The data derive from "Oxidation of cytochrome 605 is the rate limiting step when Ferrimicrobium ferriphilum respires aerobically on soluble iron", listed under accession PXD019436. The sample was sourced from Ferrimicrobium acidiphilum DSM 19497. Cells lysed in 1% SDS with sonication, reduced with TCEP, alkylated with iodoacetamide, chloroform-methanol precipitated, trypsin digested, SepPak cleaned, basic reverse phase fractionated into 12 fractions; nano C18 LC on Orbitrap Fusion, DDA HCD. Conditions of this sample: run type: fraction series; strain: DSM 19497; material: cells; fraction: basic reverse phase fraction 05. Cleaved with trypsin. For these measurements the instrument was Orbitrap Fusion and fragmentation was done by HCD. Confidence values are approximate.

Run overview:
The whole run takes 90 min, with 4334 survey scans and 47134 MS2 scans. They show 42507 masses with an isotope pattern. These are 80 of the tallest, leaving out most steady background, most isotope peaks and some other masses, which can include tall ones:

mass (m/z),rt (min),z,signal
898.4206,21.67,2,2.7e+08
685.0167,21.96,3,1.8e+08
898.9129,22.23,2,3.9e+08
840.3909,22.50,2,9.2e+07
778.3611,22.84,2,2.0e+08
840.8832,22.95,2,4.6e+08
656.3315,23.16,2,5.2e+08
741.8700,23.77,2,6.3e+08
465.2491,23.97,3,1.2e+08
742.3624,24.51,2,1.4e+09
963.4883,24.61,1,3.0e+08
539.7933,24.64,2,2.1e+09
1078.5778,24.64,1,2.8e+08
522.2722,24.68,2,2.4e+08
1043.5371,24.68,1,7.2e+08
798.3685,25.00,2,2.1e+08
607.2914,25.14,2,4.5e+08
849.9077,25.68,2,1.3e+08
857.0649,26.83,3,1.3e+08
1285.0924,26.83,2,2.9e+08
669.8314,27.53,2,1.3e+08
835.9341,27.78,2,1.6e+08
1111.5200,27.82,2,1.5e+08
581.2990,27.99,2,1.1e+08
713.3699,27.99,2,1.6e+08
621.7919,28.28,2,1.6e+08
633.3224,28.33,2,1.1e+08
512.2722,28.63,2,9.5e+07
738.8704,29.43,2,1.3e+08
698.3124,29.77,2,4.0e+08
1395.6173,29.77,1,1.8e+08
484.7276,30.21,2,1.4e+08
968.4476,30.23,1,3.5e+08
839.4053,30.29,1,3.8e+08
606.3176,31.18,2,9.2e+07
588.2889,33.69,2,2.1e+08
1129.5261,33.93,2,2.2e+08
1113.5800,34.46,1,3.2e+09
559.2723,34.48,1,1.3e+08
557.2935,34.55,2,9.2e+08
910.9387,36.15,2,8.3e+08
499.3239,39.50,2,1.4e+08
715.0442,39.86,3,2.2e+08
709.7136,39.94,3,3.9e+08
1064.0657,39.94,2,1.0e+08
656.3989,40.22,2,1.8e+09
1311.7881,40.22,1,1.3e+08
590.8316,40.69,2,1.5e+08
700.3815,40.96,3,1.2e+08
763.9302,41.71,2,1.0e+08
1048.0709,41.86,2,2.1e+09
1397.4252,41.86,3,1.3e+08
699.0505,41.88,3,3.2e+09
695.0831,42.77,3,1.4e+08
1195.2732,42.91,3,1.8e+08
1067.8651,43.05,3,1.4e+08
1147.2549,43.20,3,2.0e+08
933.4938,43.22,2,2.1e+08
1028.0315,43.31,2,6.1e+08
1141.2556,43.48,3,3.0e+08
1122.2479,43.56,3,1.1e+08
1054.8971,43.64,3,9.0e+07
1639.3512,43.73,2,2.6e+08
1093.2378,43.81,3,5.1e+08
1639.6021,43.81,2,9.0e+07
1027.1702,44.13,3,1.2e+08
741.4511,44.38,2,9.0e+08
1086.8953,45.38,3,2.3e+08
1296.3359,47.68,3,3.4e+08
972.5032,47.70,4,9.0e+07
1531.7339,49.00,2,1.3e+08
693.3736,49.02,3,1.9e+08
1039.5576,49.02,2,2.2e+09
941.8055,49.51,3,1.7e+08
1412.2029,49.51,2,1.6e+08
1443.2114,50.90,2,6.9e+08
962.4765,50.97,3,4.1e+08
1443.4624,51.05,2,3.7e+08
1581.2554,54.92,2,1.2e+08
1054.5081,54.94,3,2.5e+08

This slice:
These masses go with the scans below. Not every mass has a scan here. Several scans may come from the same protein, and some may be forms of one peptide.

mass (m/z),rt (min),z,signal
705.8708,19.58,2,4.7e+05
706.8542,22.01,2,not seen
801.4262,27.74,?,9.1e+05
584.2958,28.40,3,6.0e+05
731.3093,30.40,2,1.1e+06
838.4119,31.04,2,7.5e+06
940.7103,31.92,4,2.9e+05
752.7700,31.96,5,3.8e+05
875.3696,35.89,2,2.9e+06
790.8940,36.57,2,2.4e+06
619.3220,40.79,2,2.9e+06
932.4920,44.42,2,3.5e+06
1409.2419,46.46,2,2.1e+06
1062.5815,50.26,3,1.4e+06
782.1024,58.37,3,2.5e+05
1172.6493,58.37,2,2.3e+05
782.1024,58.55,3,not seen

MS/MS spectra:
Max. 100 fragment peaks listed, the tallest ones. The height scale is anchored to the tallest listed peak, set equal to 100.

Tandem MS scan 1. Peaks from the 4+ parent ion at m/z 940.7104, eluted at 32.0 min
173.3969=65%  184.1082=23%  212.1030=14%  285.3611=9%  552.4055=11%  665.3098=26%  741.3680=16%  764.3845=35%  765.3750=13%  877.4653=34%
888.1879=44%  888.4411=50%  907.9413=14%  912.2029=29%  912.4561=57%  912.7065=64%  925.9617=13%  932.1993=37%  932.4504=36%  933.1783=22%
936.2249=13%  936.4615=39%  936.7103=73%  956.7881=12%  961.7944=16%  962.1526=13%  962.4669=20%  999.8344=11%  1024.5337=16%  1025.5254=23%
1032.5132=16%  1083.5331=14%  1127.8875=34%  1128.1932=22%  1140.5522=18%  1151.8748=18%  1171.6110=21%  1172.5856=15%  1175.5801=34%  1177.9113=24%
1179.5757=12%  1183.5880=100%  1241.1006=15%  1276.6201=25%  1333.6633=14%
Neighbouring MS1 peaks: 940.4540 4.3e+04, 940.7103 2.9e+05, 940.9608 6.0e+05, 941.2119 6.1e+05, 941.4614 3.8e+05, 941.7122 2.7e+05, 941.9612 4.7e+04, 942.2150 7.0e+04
Assigned peaks: 1183.59 (y35+++), 936.71 (precursor-NH3++++ M+1), 912.71 (y36++++ M+2), 912.46 (y36++++ M+1), 936.46 (precursor-NH3++++), 764.38 (y8), 1175.58 (y23++), 877.47 (y9), 912.20 (y36++++), 665.31 (y7), 1276.62 (y25++), 184.11 (a2), 1171.61 (y11), 741.37 (b15++), 961.79 (b28+++), 1032.51 (y20++), 1024.53 (y10), 1241.10 (y24++), 212.10 (b2), 936.22 (precursor-H2O++++)
Leading candidate: NPPAGSYHLGTIAMANTGKPHSNGSQFFIVSGTSGEK [90%]
From: Peptidyl-prolyl cis-trans isomerase (cypB, A0A0D8FTG1)

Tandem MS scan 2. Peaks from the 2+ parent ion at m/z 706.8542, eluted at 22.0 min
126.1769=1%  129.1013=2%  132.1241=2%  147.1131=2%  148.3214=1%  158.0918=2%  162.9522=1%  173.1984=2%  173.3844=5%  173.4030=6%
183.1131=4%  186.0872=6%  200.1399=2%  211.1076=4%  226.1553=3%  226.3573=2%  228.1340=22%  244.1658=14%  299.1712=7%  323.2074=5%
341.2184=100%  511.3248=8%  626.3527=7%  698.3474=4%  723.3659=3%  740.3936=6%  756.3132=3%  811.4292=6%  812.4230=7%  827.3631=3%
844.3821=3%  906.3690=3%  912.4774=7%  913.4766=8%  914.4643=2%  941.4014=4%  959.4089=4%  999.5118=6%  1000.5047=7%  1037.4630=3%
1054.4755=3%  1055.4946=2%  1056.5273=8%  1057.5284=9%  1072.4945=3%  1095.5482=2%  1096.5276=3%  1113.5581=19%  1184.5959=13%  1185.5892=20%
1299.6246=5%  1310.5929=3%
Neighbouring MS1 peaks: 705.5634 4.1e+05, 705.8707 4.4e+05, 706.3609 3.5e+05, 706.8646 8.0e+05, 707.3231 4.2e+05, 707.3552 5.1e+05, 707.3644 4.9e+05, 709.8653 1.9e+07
Assigned peaks: -
Leading candidate: unknown

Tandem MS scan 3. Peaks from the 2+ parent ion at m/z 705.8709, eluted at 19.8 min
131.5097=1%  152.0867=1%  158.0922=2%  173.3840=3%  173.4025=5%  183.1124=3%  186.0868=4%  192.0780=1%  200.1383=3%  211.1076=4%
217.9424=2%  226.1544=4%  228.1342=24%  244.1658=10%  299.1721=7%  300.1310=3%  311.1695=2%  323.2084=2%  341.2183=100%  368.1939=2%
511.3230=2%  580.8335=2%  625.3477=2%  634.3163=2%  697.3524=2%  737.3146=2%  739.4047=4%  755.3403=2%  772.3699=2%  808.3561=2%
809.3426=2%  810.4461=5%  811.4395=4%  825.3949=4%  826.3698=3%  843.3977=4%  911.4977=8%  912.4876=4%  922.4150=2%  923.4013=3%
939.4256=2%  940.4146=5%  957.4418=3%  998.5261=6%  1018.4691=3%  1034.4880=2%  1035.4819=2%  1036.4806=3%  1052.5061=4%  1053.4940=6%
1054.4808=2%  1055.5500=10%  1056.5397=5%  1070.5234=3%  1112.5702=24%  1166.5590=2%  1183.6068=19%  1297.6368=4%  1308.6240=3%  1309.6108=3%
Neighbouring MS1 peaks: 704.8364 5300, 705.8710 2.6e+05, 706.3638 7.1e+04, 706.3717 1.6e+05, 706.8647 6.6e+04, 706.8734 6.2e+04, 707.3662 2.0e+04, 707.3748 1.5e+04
Assigned peaks: 341.22 (y3), 1112.57 (y12), 228.13 (b2), 1183.61 (y13), 244.17 (y2), 1055.55 (y11), 911.50 (y9), 299.17 (b3), 998.53 (y10), 1053.49 (b12-NH3), 940.41 (b11-NH3), 810.45 (y8), 739.40 (y7), 211.11 (b2-NH3), 186.09 (internal NA), 1052.51 (b12-H2O), 226.15 (y2-H2O), 957.44 (b11), 1070.52 (b12), 300.13 (internal ANN), 200.14 (a2), 697.35 (precursor-NH3++), 511.32 (y5), 939.43 (b11-H2O), 323.21 (y3-H2O), 158.09 (internal NA-CO)
Leading candidate: INAGGSTANNGIPPK [99%]
From: Peptidyl-prolyl cis-trans isomerase (cypB, A0A0D8FTG1)

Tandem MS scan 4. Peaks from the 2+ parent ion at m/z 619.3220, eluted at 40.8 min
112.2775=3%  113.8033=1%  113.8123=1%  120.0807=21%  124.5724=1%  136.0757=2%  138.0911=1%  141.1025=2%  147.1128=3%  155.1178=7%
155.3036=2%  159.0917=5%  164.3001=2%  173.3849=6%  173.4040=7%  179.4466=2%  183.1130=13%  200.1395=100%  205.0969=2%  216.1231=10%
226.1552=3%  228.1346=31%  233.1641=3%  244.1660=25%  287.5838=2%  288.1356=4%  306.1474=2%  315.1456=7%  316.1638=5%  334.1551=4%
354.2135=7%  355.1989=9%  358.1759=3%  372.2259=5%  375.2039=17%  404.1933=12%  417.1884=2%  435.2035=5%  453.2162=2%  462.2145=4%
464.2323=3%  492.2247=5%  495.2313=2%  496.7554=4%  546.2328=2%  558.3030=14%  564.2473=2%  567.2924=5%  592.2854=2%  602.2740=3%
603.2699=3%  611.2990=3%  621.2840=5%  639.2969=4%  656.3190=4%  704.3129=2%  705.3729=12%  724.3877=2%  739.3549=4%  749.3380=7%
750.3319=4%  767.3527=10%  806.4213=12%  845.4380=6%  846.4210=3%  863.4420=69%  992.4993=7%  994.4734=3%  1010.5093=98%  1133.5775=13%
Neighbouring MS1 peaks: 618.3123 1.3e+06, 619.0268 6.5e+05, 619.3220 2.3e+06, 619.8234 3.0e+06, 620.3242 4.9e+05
Assigned peaks: 200.14 (a2), 1010.51 (y8), 863.44 (y7), 228.13 (b2), 244.17 (y2), 120.08 (imm F), 375.20 (b3), 558.30 (y4), 806.42 (y6), 705.37 (y5), 355.20 (y3-NH3), 992.50 (y8-H2O), 354.21 (y3-H2O), 315.15 (internal WQ), 845.44 (y7-H2O), 492.22 (internal GTFW), 372.23 (y3), 159.09 (imm W), 435.20 (internal TFW), 462.21 (internal FWQ), 288.14 (internal FGT-H2O), 496.76 (y8-H2O++), 334.16 (internal FW), 147.11 (y1), 994.47 (b8), 226.16 (y2-H2O), 358.18 (b3-NH3), 846.42 (y7-NH3), 306.15 (internal FGT), 205.10 (internal FG), 453.22 (internal FGTF)
Leading candidate: NLFGTFWQPK [99%]
From: 3-dehydroquinate synthase (aroB, A0A0D8FR81)

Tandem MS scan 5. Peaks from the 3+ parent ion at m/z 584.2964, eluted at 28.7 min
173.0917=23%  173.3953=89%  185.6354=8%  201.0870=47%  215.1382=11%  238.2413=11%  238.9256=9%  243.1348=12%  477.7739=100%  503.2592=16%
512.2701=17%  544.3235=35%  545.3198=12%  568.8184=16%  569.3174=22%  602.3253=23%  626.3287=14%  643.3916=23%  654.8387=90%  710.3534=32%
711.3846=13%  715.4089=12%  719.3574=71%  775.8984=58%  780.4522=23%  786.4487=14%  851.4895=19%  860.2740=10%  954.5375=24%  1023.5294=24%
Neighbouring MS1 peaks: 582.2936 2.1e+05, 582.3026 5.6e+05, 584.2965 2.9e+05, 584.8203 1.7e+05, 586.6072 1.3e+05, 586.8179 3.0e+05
Assigned peaks: 654.84 (y13++), 719.36 (y14++), 775.90 (y15++), 201.09 (b2), 544.32 (y5), 710.35 (y14-H2O++), 1023.53 (y10), 643.39 (y6), 173.09 (a2), 780.45 (y7), 569.32 (y11++ M+1), 851.49 (y8), 512.27 (y10++), 568.82 (y11++), 503.26 (y10-H2O++), 626.33 (y12++), 243.13 (internal EI), 215.14 (internal EI-CO)
Leading candidate: AEIEGDIGDAHVGLQAR [99%]
From: Protein RecA (recA, A0A0D8FYH6)

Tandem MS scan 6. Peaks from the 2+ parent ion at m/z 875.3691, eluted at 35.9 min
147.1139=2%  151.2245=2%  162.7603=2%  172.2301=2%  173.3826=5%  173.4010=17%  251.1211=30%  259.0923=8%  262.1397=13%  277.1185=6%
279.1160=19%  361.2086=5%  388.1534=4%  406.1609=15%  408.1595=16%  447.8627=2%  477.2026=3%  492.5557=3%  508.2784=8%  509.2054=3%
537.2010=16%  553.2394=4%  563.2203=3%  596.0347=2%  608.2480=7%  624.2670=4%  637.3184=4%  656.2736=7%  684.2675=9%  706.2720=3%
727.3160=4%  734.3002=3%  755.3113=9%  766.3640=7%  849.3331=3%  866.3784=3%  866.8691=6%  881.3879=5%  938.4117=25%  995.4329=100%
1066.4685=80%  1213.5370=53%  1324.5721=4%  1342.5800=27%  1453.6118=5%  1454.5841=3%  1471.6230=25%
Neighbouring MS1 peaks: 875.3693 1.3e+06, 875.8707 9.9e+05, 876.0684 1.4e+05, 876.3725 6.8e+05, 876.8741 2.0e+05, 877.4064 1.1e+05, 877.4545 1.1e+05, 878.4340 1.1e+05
Assigned peaks: 995.43 (y9), 1066.47 (y10), 1213.54 (y11), 251.12 (a2), 1342.58 (y12), 1471.62 (y13), 938.41 (y8), 279.12 (b2), 408.16 (b3), 537.20 (b4), 406.16 (internal FEQ[Deamidated]), 262.14 (y2), 755.31 (b6), 684.27 (b5), 508.28 (y4), 259.09 (internal EQ[Deamidated]), 766.36 (y6), 656.27 (a5), 277.12 (internal FE), 1453.61 (y13-H2O), 881.39 (y7), 361.21 (y3), 388.15 (internal FEQ[Deamidated]-H2O), 727.32 (y13-H2O++), 637.32 (y5), 1324.57 (y12-H2O), 509.21 (a4), 1454.58 (y13-NH3), 147.11 (y1)
Leading candidate: MFEQ[Deamidated]FAGGDEEFVDK [99%]
From: ATP-binding protein (FEAC_07720, A0A0D8FVM5)

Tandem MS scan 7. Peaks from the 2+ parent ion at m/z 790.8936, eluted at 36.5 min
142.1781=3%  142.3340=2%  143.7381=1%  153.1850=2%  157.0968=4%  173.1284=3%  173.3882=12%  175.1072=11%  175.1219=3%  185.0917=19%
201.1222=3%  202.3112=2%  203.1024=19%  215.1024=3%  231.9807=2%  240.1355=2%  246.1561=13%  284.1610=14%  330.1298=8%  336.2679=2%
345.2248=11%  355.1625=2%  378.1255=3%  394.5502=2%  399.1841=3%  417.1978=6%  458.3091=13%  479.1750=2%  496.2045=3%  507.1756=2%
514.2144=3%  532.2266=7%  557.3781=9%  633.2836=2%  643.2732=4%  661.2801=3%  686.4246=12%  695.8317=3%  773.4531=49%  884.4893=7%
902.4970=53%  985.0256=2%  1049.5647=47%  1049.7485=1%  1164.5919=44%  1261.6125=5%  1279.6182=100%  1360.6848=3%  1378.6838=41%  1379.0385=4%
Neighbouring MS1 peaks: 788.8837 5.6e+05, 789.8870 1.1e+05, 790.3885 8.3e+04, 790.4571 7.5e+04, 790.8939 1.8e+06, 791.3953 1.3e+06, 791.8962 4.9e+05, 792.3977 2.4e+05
Assigned peaks: 1279.62 (y11), 902.50 (y8), 773.45 (y7), 1049.56 (y9), 1164.59 (y10), 1378.68 (y12), 185.09 (b2-H2O), 203.10 (b2), 284.16 (b3-H2O), 458.31 (y4), 246.16 (y2), 686.42 (y6), 175.11 (a2), 345.22 (y3), 557.38 (y5), 330.13 (internal VDD), 532.23 (b5), 884.49 (y8-H2O), 417.20 (b4), 1261.61 (y11-H2O), 514.21 (b5-H2O), 173.13 (internal TV-CO), 201.12 (internal TV), 661.28 (b6-H2O), 1360.68 (y12-H2O), 175.12 (y1), 399.18 (b4-H2O), 215.10 (internal VD), 507.18 (internal DDFE), 479.18 (internal DFES)
Leading candidate: TTVDDFESEVLVAR [99%]
From: ATP-binding protein (FEAC_07720, A0A0D8FVM5)

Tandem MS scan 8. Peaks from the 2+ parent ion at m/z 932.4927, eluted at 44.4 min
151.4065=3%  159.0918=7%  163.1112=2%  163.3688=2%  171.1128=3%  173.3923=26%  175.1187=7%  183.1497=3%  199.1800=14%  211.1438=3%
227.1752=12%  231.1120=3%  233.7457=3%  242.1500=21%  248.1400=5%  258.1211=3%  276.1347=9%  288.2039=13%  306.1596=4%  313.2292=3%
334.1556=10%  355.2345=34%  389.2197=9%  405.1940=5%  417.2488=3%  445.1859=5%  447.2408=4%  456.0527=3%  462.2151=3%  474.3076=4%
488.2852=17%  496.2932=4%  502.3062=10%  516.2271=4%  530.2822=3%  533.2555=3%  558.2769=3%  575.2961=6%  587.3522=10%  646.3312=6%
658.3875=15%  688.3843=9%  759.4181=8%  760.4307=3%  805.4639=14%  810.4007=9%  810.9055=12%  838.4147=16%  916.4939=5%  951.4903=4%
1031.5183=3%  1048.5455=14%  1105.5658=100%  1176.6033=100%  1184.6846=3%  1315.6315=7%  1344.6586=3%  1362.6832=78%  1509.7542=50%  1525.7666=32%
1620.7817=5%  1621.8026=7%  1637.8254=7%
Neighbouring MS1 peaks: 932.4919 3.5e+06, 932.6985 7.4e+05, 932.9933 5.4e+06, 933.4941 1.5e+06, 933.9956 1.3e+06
Assigned peaks: 1176.60 (y11), 1105.57 (y10), 1362.68 (y12), 1509.75 (y13), 355.23 (b3), 242.15 (internal LQ), 488.29 (y4), 658.39 (y6), 805.46 (y7), 1048.55 (y9), 199.18 (a2), 288.20 (y2), 810.91 (y14-NH3++), 227.18 (b2), 587.35 (y5), 334.16 (internal FW), 502.31 (b4), 810.40 (y14-H2O++), 276.13 (internal QF), 389.22 (internal LQF), 688.38 (b5), 759.42 (b6), 1637.83 (y14), 175.12 (y1), 159.09 (imm W), 575.30 (internal LQFW), 248.14 (internal QF-CO), 1620.78 (y14-NH3), 916.49 (y8-NH3), 405.19 (internal FWA), 474.31 (a4), 306.16 (internal FW-CO), 1031.52 (y9-NH3), 533.26 (internal QFWA), 1344.66 (y12-H2O), 462.22 (internal QFW), 171.11 (internal AV), 417.25 (y3)
Leading candidate: ILQFWAGDQFAVAEIR [99%]
From: ATP-binding protein (FEAC_07720, A0A0D8FVM5)

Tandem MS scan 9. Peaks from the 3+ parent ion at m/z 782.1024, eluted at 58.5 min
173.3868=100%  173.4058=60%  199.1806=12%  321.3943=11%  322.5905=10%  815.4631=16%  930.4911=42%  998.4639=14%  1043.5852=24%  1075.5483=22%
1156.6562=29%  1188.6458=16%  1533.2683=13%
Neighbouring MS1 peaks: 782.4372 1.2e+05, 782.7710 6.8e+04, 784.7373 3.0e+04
Assigned peaks: 930.49 (y8), 1156.66 (y10), 1043.59 (y9), 1075.55 (b11), 1188.65 (b12), 815.46 (y7), 199.18 (a2)
Leading candidate: LIGAAGYSGWVILLDEVELIGR [60%]
From: ATP-binding protein (FEAC_07720, A0A0D8FVM5), if the peptide is right

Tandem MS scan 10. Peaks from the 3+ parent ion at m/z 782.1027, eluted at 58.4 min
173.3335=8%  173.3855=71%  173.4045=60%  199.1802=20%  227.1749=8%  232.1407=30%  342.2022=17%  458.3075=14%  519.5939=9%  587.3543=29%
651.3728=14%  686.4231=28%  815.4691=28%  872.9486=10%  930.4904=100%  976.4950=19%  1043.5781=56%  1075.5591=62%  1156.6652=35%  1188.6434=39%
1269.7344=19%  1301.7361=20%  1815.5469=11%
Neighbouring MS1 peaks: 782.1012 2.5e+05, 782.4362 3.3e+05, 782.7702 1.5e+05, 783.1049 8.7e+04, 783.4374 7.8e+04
Assigned peaks: 930.49 (y8), 1075.56 (b11), 1043.58 (y9), 1188.64 (b12), 1156.67 (y10), 232.14 (y2), 587.35 (y5), 686.42 (y6), 815.47 (y7), 1301.74 (b13), 199.18 (a2), 1269.73 (y11), 976.50 (b10), 342.20 (internal LLD), 458.31 (y4), 227.17 (b2)
Leading candidate: LIGAAGYSGWVILLDEVELIGR [99%]
From: ATP-binding protein (FEAC_07720, A0A0D8FVM5)

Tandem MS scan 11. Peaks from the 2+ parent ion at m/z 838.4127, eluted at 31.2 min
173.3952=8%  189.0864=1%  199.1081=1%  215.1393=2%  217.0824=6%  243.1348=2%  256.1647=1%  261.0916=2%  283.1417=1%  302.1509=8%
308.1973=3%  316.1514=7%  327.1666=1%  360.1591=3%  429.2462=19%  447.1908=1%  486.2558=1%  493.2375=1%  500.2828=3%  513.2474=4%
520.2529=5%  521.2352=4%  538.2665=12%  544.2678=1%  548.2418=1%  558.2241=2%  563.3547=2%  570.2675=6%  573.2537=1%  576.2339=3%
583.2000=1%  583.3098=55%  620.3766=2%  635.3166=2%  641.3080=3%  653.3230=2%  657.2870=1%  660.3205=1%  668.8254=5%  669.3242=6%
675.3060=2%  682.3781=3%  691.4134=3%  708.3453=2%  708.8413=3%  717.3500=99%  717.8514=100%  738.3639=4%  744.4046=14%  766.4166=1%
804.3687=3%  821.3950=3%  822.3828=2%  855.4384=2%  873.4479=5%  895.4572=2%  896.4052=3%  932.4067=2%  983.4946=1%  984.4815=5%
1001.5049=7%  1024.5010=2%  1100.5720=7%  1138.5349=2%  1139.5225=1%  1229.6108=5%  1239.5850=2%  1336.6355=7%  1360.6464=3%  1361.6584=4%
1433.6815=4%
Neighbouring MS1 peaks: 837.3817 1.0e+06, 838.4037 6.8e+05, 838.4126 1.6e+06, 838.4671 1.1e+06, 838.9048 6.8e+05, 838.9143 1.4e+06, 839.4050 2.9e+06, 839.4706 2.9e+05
Assigned peaks: 717.85 (y12++ M+1), 717.35 (y12++), 316.15 (internal DVT), 1336.64 (y11), 669.32 (y11++ M+1), 668.83 (y11++), 1433.68 (y12), 708.84 (y12-NH3++), 215.14 (a2), 895.46 (y7), 1239.59 (y10), 1138.53 (b10), 243.13 (b2), 708.35 (y12-H2O++), 653.32 (y5), 1024.50 (y8), 635.32 (y5-H2O), 766.42 (y6), 660.32 (y11-NH3++)
Leading candidate: LEPPTNEELDVTYR [99%]
From: ATP-binding protein (FEAC_07720, A0A0D8FVM5)

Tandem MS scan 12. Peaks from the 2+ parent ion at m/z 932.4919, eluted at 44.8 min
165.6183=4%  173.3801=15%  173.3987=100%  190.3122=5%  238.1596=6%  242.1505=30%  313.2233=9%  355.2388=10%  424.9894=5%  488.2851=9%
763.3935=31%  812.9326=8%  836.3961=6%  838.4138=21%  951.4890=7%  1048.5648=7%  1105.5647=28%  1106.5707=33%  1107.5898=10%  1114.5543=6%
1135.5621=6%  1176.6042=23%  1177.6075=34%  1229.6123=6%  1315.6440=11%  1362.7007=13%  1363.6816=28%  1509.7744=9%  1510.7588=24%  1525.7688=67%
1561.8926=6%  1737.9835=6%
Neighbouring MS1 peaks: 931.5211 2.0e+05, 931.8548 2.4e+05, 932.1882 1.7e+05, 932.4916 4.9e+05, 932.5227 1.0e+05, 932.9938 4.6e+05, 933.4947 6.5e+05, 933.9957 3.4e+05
Same precursor as scan 8 and at about the same time. Recurring here: scan 8's b3, y4, y9, y10, y11, y12 and y13.
Assigned peaks: 1177.61 (y11 M+1), 1106.57 (y10 M+1), 1105.56 (y10), 1176.60 (y11), 1362.70 (y12), 355.24 (b3), 488.29 (y4), 1509.77 (y13), 1048.56 (y9)
Leading candidate: ILQFWAGDQFAVAEIR [90%]
From: ATP-binding protein (FEAC_07720, A0A0D8FVM5)

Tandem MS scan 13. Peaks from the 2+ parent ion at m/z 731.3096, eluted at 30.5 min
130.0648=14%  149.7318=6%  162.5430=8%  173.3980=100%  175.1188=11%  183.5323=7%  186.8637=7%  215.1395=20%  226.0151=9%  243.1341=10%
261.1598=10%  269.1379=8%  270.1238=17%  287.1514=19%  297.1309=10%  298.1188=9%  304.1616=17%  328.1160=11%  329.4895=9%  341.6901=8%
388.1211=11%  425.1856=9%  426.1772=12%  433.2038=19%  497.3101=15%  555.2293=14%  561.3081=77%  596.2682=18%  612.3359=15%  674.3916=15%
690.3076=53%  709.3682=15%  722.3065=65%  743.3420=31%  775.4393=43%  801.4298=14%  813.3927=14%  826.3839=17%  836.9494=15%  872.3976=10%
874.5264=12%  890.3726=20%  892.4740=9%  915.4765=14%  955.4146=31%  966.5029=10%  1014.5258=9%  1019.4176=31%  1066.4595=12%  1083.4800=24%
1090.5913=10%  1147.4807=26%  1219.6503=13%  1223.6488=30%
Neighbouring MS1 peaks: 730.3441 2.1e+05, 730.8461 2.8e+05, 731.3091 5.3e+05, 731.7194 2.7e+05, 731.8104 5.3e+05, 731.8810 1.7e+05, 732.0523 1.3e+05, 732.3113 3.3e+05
Assigned peaks: 722.31 (precursor-H2O++), 1019.42 (y7), 743.34 (y5), 955.41 (y7-CH4SO), 1147.48 (y8), 1083.48 (y8-CH4SO), 890.37 (y6), 433.20 (y3), 287.15 (a2), 596.27 (y4), 304.16 (y2), 555.23 (b4-NH3), 426.18 (b3-NH3), 175.12 (y1), 297.13 (b2-H2O), 298.12 (b2-NH3)
Leading candidate: QWQEM[Oxidation]FYEER [99%]
From: Acetolactate synthase (ilvB1, A0A0D8FW45)

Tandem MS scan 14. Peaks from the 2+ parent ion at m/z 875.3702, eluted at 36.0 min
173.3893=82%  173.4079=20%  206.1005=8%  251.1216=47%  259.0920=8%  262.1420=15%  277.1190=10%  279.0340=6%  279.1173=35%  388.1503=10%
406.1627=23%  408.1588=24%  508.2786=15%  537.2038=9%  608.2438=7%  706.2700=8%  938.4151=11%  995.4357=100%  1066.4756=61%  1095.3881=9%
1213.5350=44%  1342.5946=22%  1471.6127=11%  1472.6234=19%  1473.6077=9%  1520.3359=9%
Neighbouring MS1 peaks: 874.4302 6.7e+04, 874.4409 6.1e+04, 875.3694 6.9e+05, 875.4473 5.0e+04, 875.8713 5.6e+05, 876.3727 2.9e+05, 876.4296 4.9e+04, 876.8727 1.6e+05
The same precursor as scan 6 and at about the same time. Recurring here: that scan's y2, y4, y8, y9, y10, y11, y12 and y13.
Assigned peaks: 995.44 (y9), 1066.48 (y10), 251.12 (a2), 1213.54 (y11), 279.12 (b2), 408.16 (b3), 406.16 (internal FEQ[Deamidated]), 1342.59 (y12), 1472.62 (y13 M+1), 508.28 (y4), 262.14 (y2), 1471.61 (y13), 938.42 (y8), 277.12 (internal FE), 388.15 (internal FEQ[Deamidated]-H2O), 537.20 (b4), 259.09 (internal EQ[Deamidated])
Leading candidate: MFEQ[Deamidated]FAGGDEEFVDK [99%]
From: ATP-binding protein (FEAC_07720, A0A0D8FVM5)

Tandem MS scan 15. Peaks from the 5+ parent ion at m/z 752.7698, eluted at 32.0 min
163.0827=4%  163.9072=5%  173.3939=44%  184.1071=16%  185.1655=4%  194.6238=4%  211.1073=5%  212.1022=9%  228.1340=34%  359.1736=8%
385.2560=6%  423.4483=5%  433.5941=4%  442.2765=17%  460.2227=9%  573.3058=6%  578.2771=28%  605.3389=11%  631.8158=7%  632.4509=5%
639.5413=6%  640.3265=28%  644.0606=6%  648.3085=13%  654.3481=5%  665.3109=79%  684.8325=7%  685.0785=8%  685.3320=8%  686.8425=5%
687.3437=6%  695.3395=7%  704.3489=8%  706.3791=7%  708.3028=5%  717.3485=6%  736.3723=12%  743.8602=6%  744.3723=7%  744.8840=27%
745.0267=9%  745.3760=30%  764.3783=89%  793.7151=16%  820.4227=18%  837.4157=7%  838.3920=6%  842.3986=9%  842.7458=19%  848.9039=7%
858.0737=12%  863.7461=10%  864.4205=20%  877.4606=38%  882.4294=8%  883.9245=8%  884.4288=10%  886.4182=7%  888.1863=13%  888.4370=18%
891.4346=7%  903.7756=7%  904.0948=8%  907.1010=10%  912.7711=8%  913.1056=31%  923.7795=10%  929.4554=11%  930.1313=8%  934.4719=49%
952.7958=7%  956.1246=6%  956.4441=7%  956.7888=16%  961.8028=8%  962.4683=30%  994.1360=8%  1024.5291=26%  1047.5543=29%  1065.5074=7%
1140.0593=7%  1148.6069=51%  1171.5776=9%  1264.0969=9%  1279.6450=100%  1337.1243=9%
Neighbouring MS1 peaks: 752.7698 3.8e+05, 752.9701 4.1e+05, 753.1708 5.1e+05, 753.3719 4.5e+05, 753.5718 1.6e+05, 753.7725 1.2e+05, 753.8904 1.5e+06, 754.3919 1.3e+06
The same neutral mass as scan 1, in a different charge state and at about the same time. Shared peaks include that scan's b2, b28+++, y7, y8, y9 and y10.
Assigned peaks: 1279.65 (b13), 764.38 (y8), 665.31 (y7), 877.46 (y9), 640.33 (b13++), 578.28 (y6), 1024.53 (y10), 184.11 (a2), 863.75 (b26+++), 212.10 (b2), 460.22 (b9-H2O++), 961.80 (b28+++), 882.43 (y17-H2O++), 912.77 (b27+++), 685.33 (y13-NH3++), 848.90 (b17++), 1140.06 (y22++), 891.43 (y17++), 631.82 (b13-NH3++)
Leading candidate: NPPAGSYHLGTIAMANTGKPHSNGSQFFIVSGTSGEK [90%]
From: Peptidyl-prolyl cis-trans isomerase (cypB, A0A0D8FTG1)

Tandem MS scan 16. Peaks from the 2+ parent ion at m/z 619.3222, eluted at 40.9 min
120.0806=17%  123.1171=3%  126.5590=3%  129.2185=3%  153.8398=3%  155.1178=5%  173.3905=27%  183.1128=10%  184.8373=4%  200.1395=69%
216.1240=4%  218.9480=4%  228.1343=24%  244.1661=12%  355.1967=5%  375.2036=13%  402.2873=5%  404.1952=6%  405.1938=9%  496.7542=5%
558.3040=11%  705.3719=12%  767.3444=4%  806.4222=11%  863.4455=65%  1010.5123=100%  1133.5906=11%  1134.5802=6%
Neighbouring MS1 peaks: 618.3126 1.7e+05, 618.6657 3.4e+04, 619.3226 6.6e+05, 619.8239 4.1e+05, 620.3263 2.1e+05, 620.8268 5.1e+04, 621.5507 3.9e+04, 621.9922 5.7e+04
The same precursor as scan 4 and at about the same time. Shared peaks include that scan's b2, b3, y2, y4, y5, y6, y7 and y8.
Assigned peaks: 1010.51 (y8), 200.14 (a2), 863.45 (y7), 228.13 (b2), 120.08 (imm F), 375.20 (b3), 244.17 (y2), 705.37 (y5), 806.42 (y6), 558.30 (y4), 355.20 (y3-NH3), 496.75 (y8-H2O++)
Leading candidate: NLFGTFWQPK [99%]
From: 3-dehydroquinate synthase (aroB, A0A0D8FR81)

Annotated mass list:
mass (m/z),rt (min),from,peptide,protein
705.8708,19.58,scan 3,INAGGSTANNGIPPK,cypB
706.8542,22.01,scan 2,not assigned,-
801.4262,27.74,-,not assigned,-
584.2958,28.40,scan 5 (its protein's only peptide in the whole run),AEIEGDIGDAHVGLQAR,recA (rests on one peptide)
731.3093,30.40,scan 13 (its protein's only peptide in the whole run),QWQEM[Oxidation]FYEER,ilvB1 (rests on one peptide)
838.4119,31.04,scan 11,LEPPTNEELDVTYR,ATP-binding protein (A0A0D8FVM5)
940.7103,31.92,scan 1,NPPAGSYHLGTIAMANTGKPHSNGSQFFIVSGTSGEK,cypB
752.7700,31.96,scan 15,NPPAGSYHLGTIAMANTGKPHSNGSQFFIVSGTSGEK,cypB
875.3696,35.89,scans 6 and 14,MFEQ[Deamidated]FAGGDEEFVDK,ATP-binding protein (A0A0D8FVM5)
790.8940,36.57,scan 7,TTVDDFESEVLVAR,ATP-binding protein (A0A0D8FVM5)
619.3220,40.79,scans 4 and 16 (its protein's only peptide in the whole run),NLFGTFWQPK,aroB (rests on one peptide)
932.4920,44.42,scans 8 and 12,ILQFWAGDQFAVAEIR,ATP-binding protein (A0A0D8FVM5)
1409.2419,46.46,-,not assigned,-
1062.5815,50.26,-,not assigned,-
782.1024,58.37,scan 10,LIGAAGYSGWVILLDEVELIGR,ATP-binding protein (A0A0D8FVM5)
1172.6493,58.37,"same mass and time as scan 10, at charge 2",LIGAAGYSGWVILLDEVELIGR,ATP-binding protein (A0A0D8FVM5)
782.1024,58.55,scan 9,LIGAAGYSGWVILLDEVELIGR (uncertain),"ATP-binding protein (A0A0D8FVM5), if the peptide is right"

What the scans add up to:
- Scans 1, 3 and 15: 2 peptides of Peptidyl-prolyl cis-trans isomerase (cypB, A0A0D8FTG1). These scans cover residues 178-214 and 236-250 of its 264 residues.
- Scans 6, 7, 8, 10, 11, 12 and 14: 5 peptides of ATP-binding protein (FEAC_07720, A0A0D8FVM5). These scans cover residues 171-201, 234-255, 288-301 and 339-352 of its 427 residues. Scan 9 may belong here too.